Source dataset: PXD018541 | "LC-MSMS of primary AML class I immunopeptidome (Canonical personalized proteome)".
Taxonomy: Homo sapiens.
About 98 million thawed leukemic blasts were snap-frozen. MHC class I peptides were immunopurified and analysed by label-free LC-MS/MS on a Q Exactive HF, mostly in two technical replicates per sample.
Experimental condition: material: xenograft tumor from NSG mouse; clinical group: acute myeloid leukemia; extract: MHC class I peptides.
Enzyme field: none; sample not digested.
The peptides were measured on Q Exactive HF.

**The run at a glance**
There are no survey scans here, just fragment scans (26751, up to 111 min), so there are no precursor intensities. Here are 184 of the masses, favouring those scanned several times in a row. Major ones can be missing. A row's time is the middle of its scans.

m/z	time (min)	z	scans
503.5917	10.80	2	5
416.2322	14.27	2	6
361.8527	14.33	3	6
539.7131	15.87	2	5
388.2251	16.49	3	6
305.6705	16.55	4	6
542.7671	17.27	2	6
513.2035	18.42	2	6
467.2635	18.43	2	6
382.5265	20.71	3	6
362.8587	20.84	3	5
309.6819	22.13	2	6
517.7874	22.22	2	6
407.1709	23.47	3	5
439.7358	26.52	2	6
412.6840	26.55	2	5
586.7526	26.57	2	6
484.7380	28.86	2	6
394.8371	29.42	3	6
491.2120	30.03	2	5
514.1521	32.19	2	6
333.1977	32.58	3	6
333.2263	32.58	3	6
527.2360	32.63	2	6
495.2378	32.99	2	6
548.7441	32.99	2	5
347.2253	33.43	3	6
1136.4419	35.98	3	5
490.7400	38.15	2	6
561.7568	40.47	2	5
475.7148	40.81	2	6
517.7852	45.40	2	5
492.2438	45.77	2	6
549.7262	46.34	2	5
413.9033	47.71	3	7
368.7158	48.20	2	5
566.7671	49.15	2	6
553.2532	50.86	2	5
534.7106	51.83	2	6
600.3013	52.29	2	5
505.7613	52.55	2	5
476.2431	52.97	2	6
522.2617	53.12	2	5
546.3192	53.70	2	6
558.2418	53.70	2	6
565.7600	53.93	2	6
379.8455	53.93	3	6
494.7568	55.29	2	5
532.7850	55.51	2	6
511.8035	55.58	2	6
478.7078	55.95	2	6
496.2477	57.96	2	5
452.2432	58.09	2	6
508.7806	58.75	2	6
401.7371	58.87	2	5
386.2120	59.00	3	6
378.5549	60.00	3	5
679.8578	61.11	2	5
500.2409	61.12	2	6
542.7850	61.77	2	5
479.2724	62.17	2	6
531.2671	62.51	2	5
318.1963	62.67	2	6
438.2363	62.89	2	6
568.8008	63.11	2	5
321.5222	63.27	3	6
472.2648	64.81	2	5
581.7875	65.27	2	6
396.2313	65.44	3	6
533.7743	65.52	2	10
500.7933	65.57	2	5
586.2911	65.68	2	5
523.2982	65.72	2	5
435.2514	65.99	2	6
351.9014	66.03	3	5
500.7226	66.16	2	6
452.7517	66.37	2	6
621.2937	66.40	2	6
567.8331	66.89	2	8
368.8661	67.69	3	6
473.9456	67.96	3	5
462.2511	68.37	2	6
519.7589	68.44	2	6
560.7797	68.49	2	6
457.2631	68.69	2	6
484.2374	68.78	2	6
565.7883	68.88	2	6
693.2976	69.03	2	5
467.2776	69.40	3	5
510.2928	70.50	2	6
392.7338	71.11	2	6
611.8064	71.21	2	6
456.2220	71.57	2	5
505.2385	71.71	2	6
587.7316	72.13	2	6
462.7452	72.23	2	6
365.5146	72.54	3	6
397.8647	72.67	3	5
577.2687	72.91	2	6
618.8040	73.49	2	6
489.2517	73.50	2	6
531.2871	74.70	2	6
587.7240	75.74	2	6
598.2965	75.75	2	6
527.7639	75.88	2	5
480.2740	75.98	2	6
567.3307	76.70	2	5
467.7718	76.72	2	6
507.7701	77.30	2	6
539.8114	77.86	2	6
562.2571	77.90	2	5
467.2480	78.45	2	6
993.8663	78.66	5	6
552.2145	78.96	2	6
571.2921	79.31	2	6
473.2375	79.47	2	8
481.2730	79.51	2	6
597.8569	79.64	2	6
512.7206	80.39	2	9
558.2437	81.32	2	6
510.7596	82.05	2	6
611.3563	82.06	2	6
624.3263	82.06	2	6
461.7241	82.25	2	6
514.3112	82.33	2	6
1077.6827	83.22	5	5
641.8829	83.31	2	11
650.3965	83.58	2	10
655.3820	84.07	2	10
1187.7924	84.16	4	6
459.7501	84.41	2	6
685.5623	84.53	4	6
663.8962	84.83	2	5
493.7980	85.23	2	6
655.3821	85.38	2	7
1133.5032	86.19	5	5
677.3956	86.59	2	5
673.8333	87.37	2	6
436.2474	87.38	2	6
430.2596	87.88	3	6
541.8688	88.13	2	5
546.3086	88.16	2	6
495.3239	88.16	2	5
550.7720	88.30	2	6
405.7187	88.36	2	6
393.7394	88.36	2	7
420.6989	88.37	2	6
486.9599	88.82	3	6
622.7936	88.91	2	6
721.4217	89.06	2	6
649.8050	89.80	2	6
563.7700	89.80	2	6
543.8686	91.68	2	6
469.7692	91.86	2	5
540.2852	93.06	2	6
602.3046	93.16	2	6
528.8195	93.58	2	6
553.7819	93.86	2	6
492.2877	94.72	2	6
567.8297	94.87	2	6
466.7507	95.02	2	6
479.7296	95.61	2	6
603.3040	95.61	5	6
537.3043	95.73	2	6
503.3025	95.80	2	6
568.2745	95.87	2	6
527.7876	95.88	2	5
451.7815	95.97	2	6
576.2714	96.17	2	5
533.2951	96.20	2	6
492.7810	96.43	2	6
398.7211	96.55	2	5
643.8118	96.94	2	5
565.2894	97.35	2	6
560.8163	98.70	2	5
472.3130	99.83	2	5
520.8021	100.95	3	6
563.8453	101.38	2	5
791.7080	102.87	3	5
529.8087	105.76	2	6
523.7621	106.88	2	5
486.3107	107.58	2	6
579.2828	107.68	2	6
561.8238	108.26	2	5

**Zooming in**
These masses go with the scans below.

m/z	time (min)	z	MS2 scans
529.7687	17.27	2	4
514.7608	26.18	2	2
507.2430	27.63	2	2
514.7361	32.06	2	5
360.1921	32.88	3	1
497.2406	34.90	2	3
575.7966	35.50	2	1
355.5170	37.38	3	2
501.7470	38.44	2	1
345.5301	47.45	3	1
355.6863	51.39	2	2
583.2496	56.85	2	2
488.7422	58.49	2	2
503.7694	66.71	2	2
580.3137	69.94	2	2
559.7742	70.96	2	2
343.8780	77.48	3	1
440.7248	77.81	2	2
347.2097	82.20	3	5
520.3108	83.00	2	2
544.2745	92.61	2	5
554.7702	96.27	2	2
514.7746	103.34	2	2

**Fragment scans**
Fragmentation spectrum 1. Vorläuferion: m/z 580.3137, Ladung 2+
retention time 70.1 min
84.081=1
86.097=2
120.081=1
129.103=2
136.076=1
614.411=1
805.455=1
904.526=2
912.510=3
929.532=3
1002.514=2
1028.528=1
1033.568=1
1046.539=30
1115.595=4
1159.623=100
Putative peptide: TEWERVARL
Probability correct: 90%
What each peak is: y5 (614.411); y7 (929.532); b8 (1028.528); y7-NH3 (912.510); p (1159.623); imm(L/I) (86.097)

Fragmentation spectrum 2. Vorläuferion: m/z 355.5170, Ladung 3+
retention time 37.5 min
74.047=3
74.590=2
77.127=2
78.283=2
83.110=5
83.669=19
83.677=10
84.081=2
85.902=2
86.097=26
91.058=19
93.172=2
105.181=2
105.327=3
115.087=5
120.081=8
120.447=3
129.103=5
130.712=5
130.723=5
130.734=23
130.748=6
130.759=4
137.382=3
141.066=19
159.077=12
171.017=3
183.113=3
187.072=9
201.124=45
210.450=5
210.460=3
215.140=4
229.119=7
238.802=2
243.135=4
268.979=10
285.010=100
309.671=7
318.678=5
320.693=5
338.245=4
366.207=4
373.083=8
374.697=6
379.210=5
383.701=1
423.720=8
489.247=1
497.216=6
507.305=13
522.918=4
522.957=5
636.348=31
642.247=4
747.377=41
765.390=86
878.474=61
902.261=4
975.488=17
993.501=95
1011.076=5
Putative peptide: ADIEEKRGF
Probability correct: 99%
What each peak is: y3 (379.210); y4 (507.305); y5 (636.348); y5++ (318.678); y6 (765.390); y7 (878.474); y8 (993.501); b2 (187.072); y5-H2O++ (309.671); y6-H2O (747.377); y8-H2O (975.488); a2 (159.077); int(DI-CO) (201.124); int(IE-CO) (215.140); int(DI) (229.119); int(IE) (243.135); imm(K-NH3) (84.081); imm(L/I) (86.097); imm(F) (120.081)

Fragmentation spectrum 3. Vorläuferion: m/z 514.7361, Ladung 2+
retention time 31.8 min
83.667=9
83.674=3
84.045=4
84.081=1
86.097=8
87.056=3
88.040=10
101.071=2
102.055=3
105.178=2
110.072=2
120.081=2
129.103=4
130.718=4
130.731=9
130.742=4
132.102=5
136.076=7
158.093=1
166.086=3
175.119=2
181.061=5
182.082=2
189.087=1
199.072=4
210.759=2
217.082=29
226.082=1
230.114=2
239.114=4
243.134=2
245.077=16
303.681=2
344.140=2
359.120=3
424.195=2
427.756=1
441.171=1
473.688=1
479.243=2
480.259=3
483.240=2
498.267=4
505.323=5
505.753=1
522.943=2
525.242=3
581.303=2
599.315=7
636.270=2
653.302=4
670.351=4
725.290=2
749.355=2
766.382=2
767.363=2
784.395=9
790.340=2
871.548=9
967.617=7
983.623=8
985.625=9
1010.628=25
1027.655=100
Putative peptide: DENATHTQL
Probability correct: 99%
What each peak is: y1 (132.102); y4 (498.267); y5 (599.315); y6 (670.351); y7 (784.395); b2 (245.077); b3 (359.120); y2-NH3 (243.134); y4-H2O (480.259); y5-H2O (581.303); y7-H2O (766.382); y7-NH3 (767.363); a1 (88.040); a2 (217.082); int(NATH) (424.195); imm(E-H2O) (84.045); imm(L/I) (86.097); imm(N) (87.056); imm(Q) (101.071); imm(E) (102.055); imm(H) (110.072)

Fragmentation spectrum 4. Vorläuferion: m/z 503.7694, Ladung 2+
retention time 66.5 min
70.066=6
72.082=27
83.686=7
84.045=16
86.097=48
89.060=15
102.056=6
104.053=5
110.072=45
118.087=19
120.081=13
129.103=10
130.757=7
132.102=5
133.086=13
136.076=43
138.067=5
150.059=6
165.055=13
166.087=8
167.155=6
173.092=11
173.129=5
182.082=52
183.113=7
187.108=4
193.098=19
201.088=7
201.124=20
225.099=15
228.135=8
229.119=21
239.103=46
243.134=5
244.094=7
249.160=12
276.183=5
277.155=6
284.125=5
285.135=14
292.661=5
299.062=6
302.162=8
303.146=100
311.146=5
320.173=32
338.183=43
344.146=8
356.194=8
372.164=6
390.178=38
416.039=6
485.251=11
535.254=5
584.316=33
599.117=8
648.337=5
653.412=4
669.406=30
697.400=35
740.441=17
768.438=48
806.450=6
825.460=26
Putative peptide: DLRAQIAGY
Probability correct: 99%
What each peak is: y1 (182.082); y2 (239.103); b2 (229.119); b5 (584.316); b5++ (292.661); b6 (697.400); b7 (768.438); b8 (825.460); a2 (201.124); a6 (669.406); a7 (740.441); imm(Q-NH3) (84.045); imm(L/I) (86.097); imm(Y) (136.076)

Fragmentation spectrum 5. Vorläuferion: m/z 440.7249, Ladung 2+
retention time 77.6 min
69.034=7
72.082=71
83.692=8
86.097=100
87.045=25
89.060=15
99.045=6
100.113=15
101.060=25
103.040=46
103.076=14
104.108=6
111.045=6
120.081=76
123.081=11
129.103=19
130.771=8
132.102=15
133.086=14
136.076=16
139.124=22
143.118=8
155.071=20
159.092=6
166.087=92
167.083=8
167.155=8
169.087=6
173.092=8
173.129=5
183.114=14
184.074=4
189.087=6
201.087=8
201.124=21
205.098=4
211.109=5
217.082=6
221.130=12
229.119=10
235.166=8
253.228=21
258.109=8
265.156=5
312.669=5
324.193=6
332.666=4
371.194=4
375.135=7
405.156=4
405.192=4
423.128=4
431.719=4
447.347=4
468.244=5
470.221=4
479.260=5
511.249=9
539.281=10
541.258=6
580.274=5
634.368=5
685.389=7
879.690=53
Putative peptide: AEGIGSTVF
Probability correct: 95%
What each peak is: y1 (166.087); y2 (265.156); b2 (201.087); b3 (258.109); b4 (371.194); a2 (173.092); p-H2O++ (431.719); imm(V) (72.082); imm(L/I) (86.097); imm(F) (120.081)

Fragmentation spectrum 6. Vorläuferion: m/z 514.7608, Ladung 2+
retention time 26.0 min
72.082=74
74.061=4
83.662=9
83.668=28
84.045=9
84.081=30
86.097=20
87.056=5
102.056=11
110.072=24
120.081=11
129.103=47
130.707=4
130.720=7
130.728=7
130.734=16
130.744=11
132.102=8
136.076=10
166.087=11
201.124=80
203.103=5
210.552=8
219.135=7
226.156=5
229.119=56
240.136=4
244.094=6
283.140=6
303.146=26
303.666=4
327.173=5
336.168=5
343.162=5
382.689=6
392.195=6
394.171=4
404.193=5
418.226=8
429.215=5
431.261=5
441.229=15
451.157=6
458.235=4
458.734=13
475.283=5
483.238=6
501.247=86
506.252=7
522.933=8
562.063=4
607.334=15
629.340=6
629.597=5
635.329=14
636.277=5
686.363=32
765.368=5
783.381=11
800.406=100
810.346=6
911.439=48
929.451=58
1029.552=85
Putative peptide: VENGKPTHF
Probability correct: 99%
What each peak is: y1 (166.087); y2 (303.146); y3 (404.193); y4 (501.247); y5 (629.340); y6 (686.363); y7 (800.406); y8 (929.451); b2 (229.119); b3 (343.162); y4-H2O (483.238); y7-NH3 (783.381); y7-NH3++ (392.195); y8-H2O (911.439); a2 (201.124); p-NH3++ (506.252); int(KP) (226.156); int(EN) (244.094); int(PTH) (336.168); imm(V) (72.082); imm(T) (74.061); imm(E-H2O) (84.045); imm(K-NH3) (84.081); imm(N) (87.056); imm(E) (102.056); imm(H) (110.072); imm(F) (120.081)

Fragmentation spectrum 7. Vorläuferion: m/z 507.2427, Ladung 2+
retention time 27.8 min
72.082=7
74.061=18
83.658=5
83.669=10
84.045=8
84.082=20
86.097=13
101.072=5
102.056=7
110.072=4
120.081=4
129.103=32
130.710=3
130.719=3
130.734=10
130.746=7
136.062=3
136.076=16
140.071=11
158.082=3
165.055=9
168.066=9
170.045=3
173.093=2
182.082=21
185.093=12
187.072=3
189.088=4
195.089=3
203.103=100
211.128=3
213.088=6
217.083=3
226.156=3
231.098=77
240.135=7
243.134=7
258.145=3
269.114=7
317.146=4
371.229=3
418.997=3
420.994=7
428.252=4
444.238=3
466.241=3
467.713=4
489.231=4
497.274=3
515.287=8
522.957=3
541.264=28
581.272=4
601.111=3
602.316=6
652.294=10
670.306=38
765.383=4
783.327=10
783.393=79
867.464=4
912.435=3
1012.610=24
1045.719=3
Putative peptide: TEIEKGSSY
Probability correct: 99%
What each peak is: y1 (182.082); y2 (269.114); y5 (541.264); y6 (670.306); y7 (783.393); y8 (912.435); b2 (231.098); y6-H2O (652.294); y7-H2O (765.383); b2-H2O (213.088); a1 (74.061); a2 (203.103); int(EK-H2O) (240.135); int(EI) (243.134); int(EK) (258.145); int(IEK) (371.229); int(IEKG) (428.252); imm(E-H2O) (84.045); imm(K-NH3) (84.082); imm(L/I) (86.097); imm(E) (102.056); imm(Y) (136.076)

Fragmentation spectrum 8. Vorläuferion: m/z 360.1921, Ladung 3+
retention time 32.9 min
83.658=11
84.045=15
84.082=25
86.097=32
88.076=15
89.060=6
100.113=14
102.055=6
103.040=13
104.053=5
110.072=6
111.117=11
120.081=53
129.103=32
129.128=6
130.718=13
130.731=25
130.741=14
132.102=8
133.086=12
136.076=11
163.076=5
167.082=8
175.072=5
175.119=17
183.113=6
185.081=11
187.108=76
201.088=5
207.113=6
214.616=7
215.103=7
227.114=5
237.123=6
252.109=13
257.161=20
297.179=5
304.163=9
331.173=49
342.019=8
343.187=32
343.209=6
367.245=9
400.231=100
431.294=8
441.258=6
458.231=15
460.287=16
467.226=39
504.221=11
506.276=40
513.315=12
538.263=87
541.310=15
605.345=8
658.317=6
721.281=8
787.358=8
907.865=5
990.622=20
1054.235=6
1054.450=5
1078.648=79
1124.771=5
Putative peptide: SRSPIAYER
Probability correct: 99%
What each peak is: y1 (175.119); y2 (304.163); y3 (467.226); y4 (538.263); b3 (331.173); b4++ (214.616); b5 (541.310); b2-NH3 (227.114); a5 (513.315); imm(E-H2O) (84.045); imm(L/I) (86.097); imm(E) (102.055); imm(Y) (136.076)

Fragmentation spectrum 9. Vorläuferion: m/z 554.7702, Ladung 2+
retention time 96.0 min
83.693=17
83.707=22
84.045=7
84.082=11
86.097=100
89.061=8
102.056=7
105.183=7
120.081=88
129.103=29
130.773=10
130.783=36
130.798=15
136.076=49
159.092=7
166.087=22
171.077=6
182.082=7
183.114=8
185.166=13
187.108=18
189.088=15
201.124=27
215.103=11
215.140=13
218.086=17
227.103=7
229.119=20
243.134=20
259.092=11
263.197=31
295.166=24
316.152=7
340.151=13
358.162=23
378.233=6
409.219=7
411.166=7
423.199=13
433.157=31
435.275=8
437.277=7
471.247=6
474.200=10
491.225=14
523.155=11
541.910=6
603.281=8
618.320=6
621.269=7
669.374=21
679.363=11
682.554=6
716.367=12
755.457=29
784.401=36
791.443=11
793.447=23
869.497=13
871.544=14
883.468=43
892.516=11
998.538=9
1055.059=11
Putative peptide: EEVIFPNNF
Probability correct: 85%
Lower-ranked matches: none of these, probability 15%
What each peak is: y1 (166.087); y4 (491.225); b2 (259.092); b3 (358.162); b4 (471.247); b5 (618.320); y4-NH3 (474.200); y5-NH3 (621.269); b3-H2O (340.151); a1 (102.056); imm(E-H2O) (84.045); imm(L/I) (86.097); imm(F) (120.081)

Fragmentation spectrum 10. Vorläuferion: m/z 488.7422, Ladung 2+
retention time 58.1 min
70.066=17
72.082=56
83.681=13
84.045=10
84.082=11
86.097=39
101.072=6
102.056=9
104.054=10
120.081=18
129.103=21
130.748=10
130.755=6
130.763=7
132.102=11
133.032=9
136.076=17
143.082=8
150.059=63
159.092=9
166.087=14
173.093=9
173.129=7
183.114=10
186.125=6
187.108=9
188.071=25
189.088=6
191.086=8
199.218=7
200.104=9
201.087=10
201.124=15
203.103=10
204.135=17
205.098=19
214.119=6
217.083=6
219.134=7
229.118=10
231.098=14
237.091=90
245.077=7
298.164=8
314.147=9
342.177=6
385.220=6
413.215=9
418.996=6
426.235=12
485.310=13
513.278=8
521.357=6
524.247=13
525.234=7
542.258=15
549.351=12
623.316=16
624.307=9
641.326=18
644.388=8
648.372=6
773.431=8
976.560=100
Putative peptide: EVAQNVVSM
Probability correct: 99%
What each peak is: y1 (150.059); y2 (237.091); b2 (229.118); b5 (542.258); b6 (641.326); b5-H2O (524.247); b5-NH3 (525.234); b6-H2O (623.316); a1 (102.056); a2 (201.124); int(AQN) (314.147); int(QNV) (342.177); int(VAQN) (413.215); imm(V) (72.082); imm(E-H2O) (84.045); imm(Q) (101.072); imm(M) (104.054)

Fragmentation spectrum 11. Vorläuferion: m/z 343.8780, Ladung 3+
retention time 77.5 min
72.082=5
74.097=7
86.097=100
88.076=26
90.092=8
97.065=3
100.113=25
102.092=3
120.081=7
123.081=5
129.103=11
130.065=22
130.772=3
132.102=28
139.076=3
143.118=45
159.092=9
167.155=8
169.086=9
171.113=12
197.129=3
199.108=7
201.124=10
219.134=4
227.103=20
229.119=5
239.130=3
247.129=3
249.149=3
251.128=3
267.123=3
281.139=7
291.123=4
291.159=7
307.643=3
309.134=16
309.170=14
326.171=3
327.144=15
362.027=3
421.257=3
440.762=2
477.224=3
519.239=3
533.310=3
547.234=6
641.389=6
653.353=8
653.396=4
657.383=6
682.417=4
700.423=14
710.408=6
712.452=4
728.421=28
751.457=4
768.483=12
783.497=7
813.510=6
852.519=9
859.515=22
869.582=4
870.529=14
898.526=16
Putative peptide: GLAKRVWSL
Probability correct: 85%
Lower-ranked matches: none of these, probability 15%
What each peak is: y1 (132.102); y2 (219.134); y7 (859.515); b2 (171.113); b8 (898.526); y2-H2O (201.124); y7-H2O++ (421.257); b8-H2O++ (440.762); a2 (143.118); a8 (870.529); imm(V) (72.082); imm(L/I) (86.097); imm(W) (159.092)

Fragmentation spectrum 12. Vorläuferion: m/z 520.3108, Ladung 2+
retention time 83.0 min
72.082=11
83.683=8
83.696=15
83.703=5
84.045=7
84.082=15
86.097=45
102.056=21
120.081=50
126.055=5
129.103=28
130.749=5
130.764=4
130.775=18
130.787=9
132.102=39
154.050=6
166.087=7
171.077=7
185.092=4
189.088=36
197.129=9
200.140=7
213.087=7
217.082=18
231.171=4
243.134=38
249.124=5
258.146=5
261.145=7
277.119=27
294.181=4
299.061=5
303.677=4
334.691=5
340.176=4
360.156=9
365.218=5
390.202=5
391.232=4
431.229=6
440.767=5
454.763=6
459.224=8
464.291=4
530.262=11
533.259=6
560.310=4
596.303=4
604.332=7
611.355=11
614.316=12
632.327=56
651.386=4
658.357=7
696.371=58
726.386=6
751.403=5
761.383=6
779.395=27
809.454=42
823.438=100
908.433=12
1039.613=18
Putative peptide: KESTLHLVL
Probability correct: 95%
What each peak is: y1 (132.102); y2 (231.171); b2 (258.146); b6 (696.371); b7 (809.454); b8++ (454.763); b6-NH3++ (340.176); p (1039.613); imm(V) (72.082); imm(E-H2O) (84.045); imm(K-NH3) (84.082); imm(L/I) (86.097); imm(E) (102.056)
Probable co-eluting peptide: SEPDFVAKF (2+), giving y1 (166.087); b2 (217.082); y2 (294.181); y3 (365.218); y4 (464.291); y5 (611.355); y6 (726.386); y7 (823.438)

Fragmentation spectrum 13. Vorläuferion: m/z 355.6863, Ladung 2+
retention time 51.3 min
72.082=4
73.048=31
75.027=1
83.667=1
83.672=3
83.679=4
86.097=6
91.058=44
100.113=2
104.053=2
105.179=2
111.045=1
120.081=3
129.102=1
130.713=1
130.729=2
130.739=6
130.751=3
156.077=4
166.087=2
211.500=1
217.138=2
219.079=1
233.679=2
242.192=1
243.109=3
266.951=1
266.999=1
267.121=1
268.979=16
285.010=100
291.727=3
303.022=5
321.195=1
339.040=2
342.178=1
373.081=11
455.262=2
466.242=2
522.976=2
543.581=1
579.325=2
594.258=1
Putative peptide: no peptide assigned

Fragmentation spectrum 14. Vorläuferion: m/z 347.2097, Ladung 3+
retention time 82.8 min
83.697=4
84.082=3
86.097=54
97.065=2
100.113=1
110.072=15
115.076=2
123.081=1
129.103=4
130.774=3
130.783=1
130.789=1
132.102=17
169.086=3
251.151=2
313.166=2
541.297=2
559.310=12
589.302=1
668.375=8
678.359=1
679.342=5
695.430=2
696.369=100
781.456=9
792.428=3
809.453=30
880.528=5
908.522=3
The same neutral mass as scan 12, at another charge and at about the same time. Shared peaks include scan 12's b6, b7 and y1.
Putative peptide: KESTLHLVL
Probability correct: 99%
What each peak is: y1 (132.102); b5 (559.310); b6 (696.369); b7 (809.453); b8 (908.522); b5-H2O (541.297); b6-H2O (678.359); b6-NH3 (679.342); b7-NH3 (792.428); a6 (668.375); a7 (781.456); a8 (880.528); int(LH) (251.151); imm(K-NH3) (84.082); imm(L/I) (86.097); imm(H) (110.072)

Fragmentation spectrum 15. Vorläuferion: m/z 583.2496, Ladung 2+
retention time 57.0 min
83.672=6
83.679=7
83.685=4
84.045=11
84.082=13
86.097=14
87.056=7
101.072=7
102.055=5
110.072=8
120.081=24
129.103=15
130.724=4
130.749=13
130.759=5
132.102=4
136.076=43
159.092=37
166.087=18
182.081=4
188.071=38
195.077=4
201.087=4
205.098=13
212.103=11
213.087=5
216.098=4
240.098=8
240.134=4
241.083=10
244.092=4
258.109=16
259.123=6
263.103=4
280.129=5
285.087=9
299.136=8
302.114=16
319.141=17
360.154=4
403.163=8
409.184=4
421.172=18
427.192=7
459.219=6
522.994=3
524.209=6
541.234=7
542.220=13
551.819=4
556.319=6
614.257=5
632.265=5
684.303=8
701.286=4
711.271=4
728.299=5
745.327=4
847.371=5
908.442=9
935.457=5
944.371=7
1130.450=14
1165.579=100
Putative peptide: QEYPNSQNW
Probability correct: 99%
What each peak is: y1 (205.098); y2 (319.141); y6 (745.327); b2 (258.109); b3 (421.172); b5 (632.265); y2-NH3 (302.114); y6-NH3 (728.299); b2-H2O (240.098); b2-NH3 (241.083); b3-H2O (403.163); b5-H2O (614.257); b6-H2O (701.286); b8-NH3 (944.371); a1 (101.072); int(PNS) (299.136); int(PNSQ) (427.192); int(PNSQN) (541.234); imm(E-H2O) (84.045); imm(N) (87.056); imm(E) (102.055); imm(Y) (136.076); imm(W) (159.092)

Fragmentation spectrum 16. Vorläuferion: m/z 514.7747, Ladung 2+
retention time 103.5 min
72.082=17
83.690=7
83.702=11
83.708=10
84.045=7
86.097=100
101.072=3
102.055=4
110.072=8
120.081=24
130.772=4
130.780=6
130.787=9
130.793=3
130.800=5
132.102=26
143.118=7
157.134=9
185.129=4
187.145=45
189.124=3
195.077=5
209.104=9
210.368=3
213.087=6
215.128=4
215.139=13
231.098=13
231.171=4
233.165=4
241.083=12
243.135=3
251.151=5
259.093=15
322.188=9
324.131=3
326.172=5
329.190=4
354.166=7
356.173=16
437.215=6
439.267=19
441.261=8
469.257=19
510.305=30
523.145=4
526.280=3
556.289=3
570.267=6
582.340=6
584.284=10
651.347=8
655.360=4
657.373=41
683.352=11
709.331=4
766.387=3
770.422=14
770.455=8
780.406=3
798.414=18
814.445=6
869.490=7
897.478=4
Putative peptide: EEIFAHLGL
Probability correct: 99%
What each peak is: y1 (132.102); y2 (189.124); y4 (439.267); y5 (510.305); y6 (657.373); y6++ (329.190); y7 (770.455); b2 (259.093); b2-H2O (241.083); b3-H2O (354.166); b6-H2O (709.331); a1 (102.055); a2 (231.098); int(AH) (209.104); int(EI-CO) (215.139); int(EI) (243.135); int(HL) (251.151); int(AHL) (322.188); int(FAH) (356.173); int(IFAH) (469.257); imm(E-H2O) (84.045); imm(L/I) (86.097); imm(H) (110.072); imm(F) (120.081)

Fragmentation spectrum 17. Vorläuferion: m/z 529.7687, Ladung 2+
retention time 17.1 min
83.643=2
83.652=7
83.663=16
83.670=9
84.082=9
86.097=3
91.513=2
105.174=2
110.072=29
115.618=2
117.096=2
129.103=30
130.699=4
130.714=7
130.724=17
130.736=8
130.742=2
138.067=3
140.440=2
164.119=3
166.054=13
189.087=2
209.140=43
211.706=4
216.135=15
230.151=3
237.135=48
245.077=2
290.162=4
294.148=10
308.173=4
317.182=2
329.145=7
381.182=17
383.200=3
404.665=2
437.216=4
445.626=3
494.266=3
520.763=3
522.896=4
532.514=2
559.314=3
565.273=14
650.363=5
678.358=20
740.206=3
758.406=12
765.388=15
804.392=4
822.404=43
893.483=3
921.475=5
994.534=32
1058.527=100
Putative peptide: HVAEQISKM(ox)
Probability correct: 99%
What each peak is: y1 (166.054); y2 (294.148); y3 (381.182); y4 (494.266); y7 (822.404); y8 (921.475); b2 (237.135); b3 (308.173); b4 (437.216); b5 (565.273); b6 (678.358); b7 (765.388); b7++ (383.200); b8 (893.483); y2-CH4SO (230.151); y3-CH4SO (317.182); y7-CH4SO (758.406); y7-H2O (804.392); b3-H2O (290.162); a2 (209.140); a6 (650.363); p-H2O++ (520.763); p (1058.527); int(SK) (216.135); int(AEQ) (329.145); imm(K-NH3) (84.082); imm(L/I) (86.097); imm(H) (110.072)

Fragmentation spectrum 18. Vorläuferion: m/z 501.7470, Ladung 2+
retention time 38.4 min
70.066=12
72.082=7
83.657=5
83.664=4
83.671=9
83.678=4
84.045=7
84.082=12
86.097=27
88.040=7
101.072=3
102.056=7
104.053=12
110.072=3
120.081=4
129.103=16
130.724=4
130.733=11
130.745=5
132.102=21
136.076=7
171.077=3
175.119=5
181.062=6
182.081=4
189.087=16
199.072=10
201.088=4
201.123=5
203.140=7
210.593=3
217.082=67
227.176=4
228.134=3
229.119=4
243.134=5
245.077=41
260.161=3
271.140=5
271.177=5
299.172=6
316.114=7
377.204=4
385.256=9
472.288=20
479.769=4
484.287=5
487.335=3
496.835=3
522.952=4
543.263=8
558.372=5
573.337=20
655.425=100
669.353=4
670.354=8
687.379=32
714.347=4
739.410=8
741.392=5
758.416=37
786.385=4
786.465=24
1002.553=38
Putative peptide: DEANTSPRL
Probability correct: 99%
What each peak is: y1 (132.102); y3 (385.256); y4 (472.288); y5 (573.337); y6 (687.379); y7 (758.416); b2 (245.077); b3 (316.114); y2-NH3 (271.177); y4-NH3++ (228.134); y6-NH3 (670.354); y7-NH3 (741.392); a1 (88.040); a2 (217.082); int(TS-H2O) (171.077); int(TS) (189.087); int(EA) (201.088); imm(P) (70.066); imm(E-H2O) (84.045); imm(L/I) (86.097); imm(E) (102.056)
Probable co-eluting peptide: SEMPAAKRL (2+), giving y4 (487.335); y5 (558.372); y6 (655.425); y7 (786.465)

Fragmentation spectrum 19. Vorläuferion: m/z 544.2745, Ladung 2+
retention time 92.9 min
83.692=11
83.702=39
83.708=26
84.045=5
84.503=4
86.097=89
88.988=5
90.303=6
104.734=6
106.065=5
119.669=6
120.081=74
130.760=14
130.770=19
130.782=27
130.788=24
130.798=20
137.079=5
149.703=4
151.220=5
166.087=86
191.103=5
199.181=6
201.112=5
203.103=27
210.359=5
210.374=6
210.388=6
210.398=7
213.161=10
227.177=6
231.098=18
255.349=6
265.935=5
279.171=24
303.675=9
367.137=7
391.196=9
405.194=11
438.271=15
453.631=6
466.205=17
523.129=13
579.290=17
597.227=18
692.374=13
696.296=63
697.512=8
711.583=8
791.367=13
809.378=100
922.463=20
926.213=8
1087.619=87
Putative peptide: TENDHVLLF
Probability correct: 99%
What each peak is: y1 (166.087); y2 (279.171); b2 (231.098); b5 (597.227); b6 (696.296); b7 (809.378); b7++ (405.194); b8 (922.463); b7-H2O (791.367); a2 (203.103); int(LL-CO) (199.181); int(VL) (213.161); int(LL) (227.177); int(NDH) (367.137); int(NDHV) (466.205); imm(E-H2O) (84.045); imm(L/I) (86.097); imm(F) (120.081)

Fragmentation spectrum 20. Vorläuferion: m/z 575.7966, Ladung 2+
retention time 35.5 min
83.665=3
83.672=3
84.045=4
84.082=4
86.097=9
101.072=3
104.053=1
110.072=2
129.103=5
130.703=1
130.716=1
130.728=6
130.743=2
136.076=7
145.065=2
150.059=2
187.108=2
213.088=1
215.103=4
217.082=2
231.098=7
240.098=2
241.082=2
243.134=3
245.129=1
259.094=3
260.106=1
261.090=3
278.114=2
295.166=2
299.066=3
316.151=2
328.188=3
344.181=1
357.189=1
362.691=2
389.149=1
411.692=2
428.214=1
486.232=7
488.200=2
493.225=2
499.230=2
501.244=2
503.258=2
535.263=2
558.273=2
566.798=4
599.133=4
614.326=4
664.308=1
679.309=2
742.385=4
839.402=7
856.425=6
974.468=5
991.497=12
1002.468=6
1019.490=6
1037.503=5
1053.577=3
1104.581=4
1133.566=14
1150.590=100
Putative peptide: REAEKQNYL
Probability correct: 99%
What each peak is: y2 (295.166); b3 (357.189); b4 (486.232); b5 (614.326); b6 (742.385); b7 (856.425); b8 (1019.490); b6-H2O++ (362.691); b7-NH3 (839.402); b8-NH3 (1002.468); b8-H2O++ (501.244); a8 (991.497); p (1150.590); imm(E-H2O) (84.045); imm(K-NH3) (84.082); imm(L/I) (86.097); imm(Q) (101.072); imm(Y) (136.076)

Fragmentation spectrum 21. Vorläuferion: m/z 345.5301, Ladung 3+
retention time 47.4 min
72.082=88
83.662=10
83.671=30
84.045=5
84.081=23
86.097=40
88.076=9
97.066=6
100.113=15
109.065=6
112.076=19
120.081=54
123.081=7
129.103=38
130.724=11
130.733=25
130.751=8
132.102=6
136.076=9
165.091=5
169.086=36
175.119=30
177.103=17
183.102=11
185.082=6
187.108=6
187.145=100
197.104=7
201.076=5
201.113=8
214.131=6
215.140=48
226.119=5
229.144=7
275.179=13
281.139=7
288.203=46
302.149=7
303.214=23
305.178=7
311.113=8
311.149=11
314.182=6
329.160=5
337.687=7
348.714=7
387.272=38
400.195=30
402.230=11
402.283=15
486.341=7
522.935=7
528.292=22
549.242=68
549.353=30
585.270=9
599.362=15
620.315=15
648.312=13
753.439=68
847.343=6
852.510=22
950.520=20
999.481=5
Putative peptide: GRYGDVVLR
Probability correct: 99%
What each peak is: y1 (175.119); y2 (288.203); y3 (387.272); y4 (486.341); b2 (214.131); b5 (549.242); b6 (648.312); b2-NH3 (197.104); a6 (620.315); imm(V) (72.082); imm(L/I) (86.097); imm(Y) (136.076)
Probable co-eluting peptide: GRADKVGFFVKR (4+), giving y2 (303.214); b4 (400.195); y3 (402.283); b5 (528.292); y4 (549.353); y6 (753.439); y7 (852.510)

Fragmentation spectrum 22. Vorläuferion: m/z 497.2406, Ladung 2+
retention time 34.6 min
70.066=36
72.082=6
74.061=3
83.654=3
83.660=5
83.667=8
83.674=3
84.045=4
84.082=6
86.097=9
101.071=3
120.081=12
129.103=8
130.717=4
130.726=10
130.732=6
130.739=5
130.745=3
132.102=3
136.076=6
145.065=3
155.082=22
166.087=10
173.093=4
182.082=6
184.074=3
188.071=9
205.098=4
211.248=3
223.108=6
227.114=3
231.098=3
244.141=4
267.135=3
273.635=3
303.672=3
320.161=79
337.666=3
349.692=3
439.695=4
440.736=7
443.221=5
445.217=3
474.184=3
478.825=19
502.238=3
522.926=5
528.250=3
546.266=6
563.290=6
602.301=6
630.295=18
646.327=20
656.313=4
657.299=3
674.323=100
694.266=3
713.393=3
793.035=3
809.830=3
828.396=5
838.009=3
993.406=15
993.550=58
Putative peptide: SRSNTQPGF
Probability correct: 99%
What each peak is: y1 (166.087); y2 (223.108); y3 (320.161); b2 (244.141); b4 (445.217); b5 (546.266); b5++ (273.635); b6 (674.323); b6++ (337.666); b8 (828.396); y2-H2O (205.098); b2-NH3 (227.114); b5-H2O (528.250); b6-H2O (656.313); b6-NH3 (657.299); a6 (646.327); int(PG) (155.082); imm(P) (70.066); imm(T) (74.061); imm(Q-NH3) (84.045); imm(Q) (101.071); imm(F) (120.081)

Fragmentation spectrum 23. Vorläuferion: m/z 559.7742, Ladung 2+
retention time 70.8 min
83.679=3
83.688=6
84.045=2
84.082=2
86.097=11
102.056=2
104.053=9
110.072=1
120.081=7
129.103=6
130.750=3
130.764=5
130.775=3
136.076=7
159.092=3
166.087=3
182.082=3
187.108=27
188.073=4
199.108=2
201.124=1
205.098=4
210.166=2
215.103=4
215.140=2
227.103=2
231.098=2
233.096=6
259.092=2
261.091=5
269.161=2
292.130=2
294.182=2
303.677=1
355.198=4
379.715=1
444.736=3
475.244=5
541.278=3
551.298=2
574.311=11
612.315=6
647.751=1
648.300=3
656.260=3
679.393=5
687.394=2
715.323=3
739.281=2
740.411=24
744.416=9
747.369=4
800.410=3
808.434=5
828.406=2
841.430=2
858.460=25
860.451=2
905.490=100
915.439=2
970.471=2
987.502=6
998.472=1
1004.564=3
Putative peptide: MENGIVRNW
Probability correct: 99%
What each peak is: y1 (205.098); y3 (475.244); y4 (574.311); y5 (687.394); y6 (744.416); y7 (858.460); y8 (987.502); b2 (261.091); b7 (800.410); y7-NH3 (841.430); y8-NH3 (970.471); a2 (233.096); imm(E-H2O) (84.045); imm(L/I) (86.097); imm(E) (102.056); imm(M) (104.053); imm(W) (159.092)
Probable co-eluting peptide: DVPEKWAKF (2+), giving y1 (166.087); b2 (215.103); y2 (294.182); y4 (551.298); y5 (679.393); y6 (808.434); y7 (905.490); y8 (1004.564)

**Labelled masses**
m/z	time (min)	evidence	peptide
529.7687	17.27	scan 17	HVAEQISKM(ox)
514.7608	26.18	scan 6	VENGKPTHF
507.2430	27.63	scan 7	TEIEKGSSY
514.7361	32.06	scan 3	DENATHTQL
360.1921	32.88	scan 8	SRSPIAYER
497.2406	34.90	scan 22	SRSNTQPGF
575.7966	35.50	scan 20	REAEKQNYL
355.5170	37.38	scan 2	ADIEEKRGF
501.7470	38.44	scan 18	DEANTSPRL
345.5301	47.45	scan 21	GRYGDVVLR
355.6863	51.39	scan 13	no label
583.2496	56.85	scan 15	QEYPNSQNW
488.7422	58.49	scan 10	EVAQNVVSM
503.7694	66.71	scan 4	DLRAQIAGY
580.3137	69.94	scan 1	TEWERVARL
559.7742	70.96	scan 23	MENGIVRNW
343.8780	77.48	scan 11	GLAKRVWSL
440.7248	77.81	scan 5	AEGIGSTVF
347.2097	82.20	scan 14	KESTLHLVL
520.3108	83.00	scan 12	KESTLHLVL
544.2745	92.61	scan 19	TENDHVLLF
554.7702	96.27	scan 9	EEVIFPNNF
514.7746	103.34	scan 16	EEIFAHLGL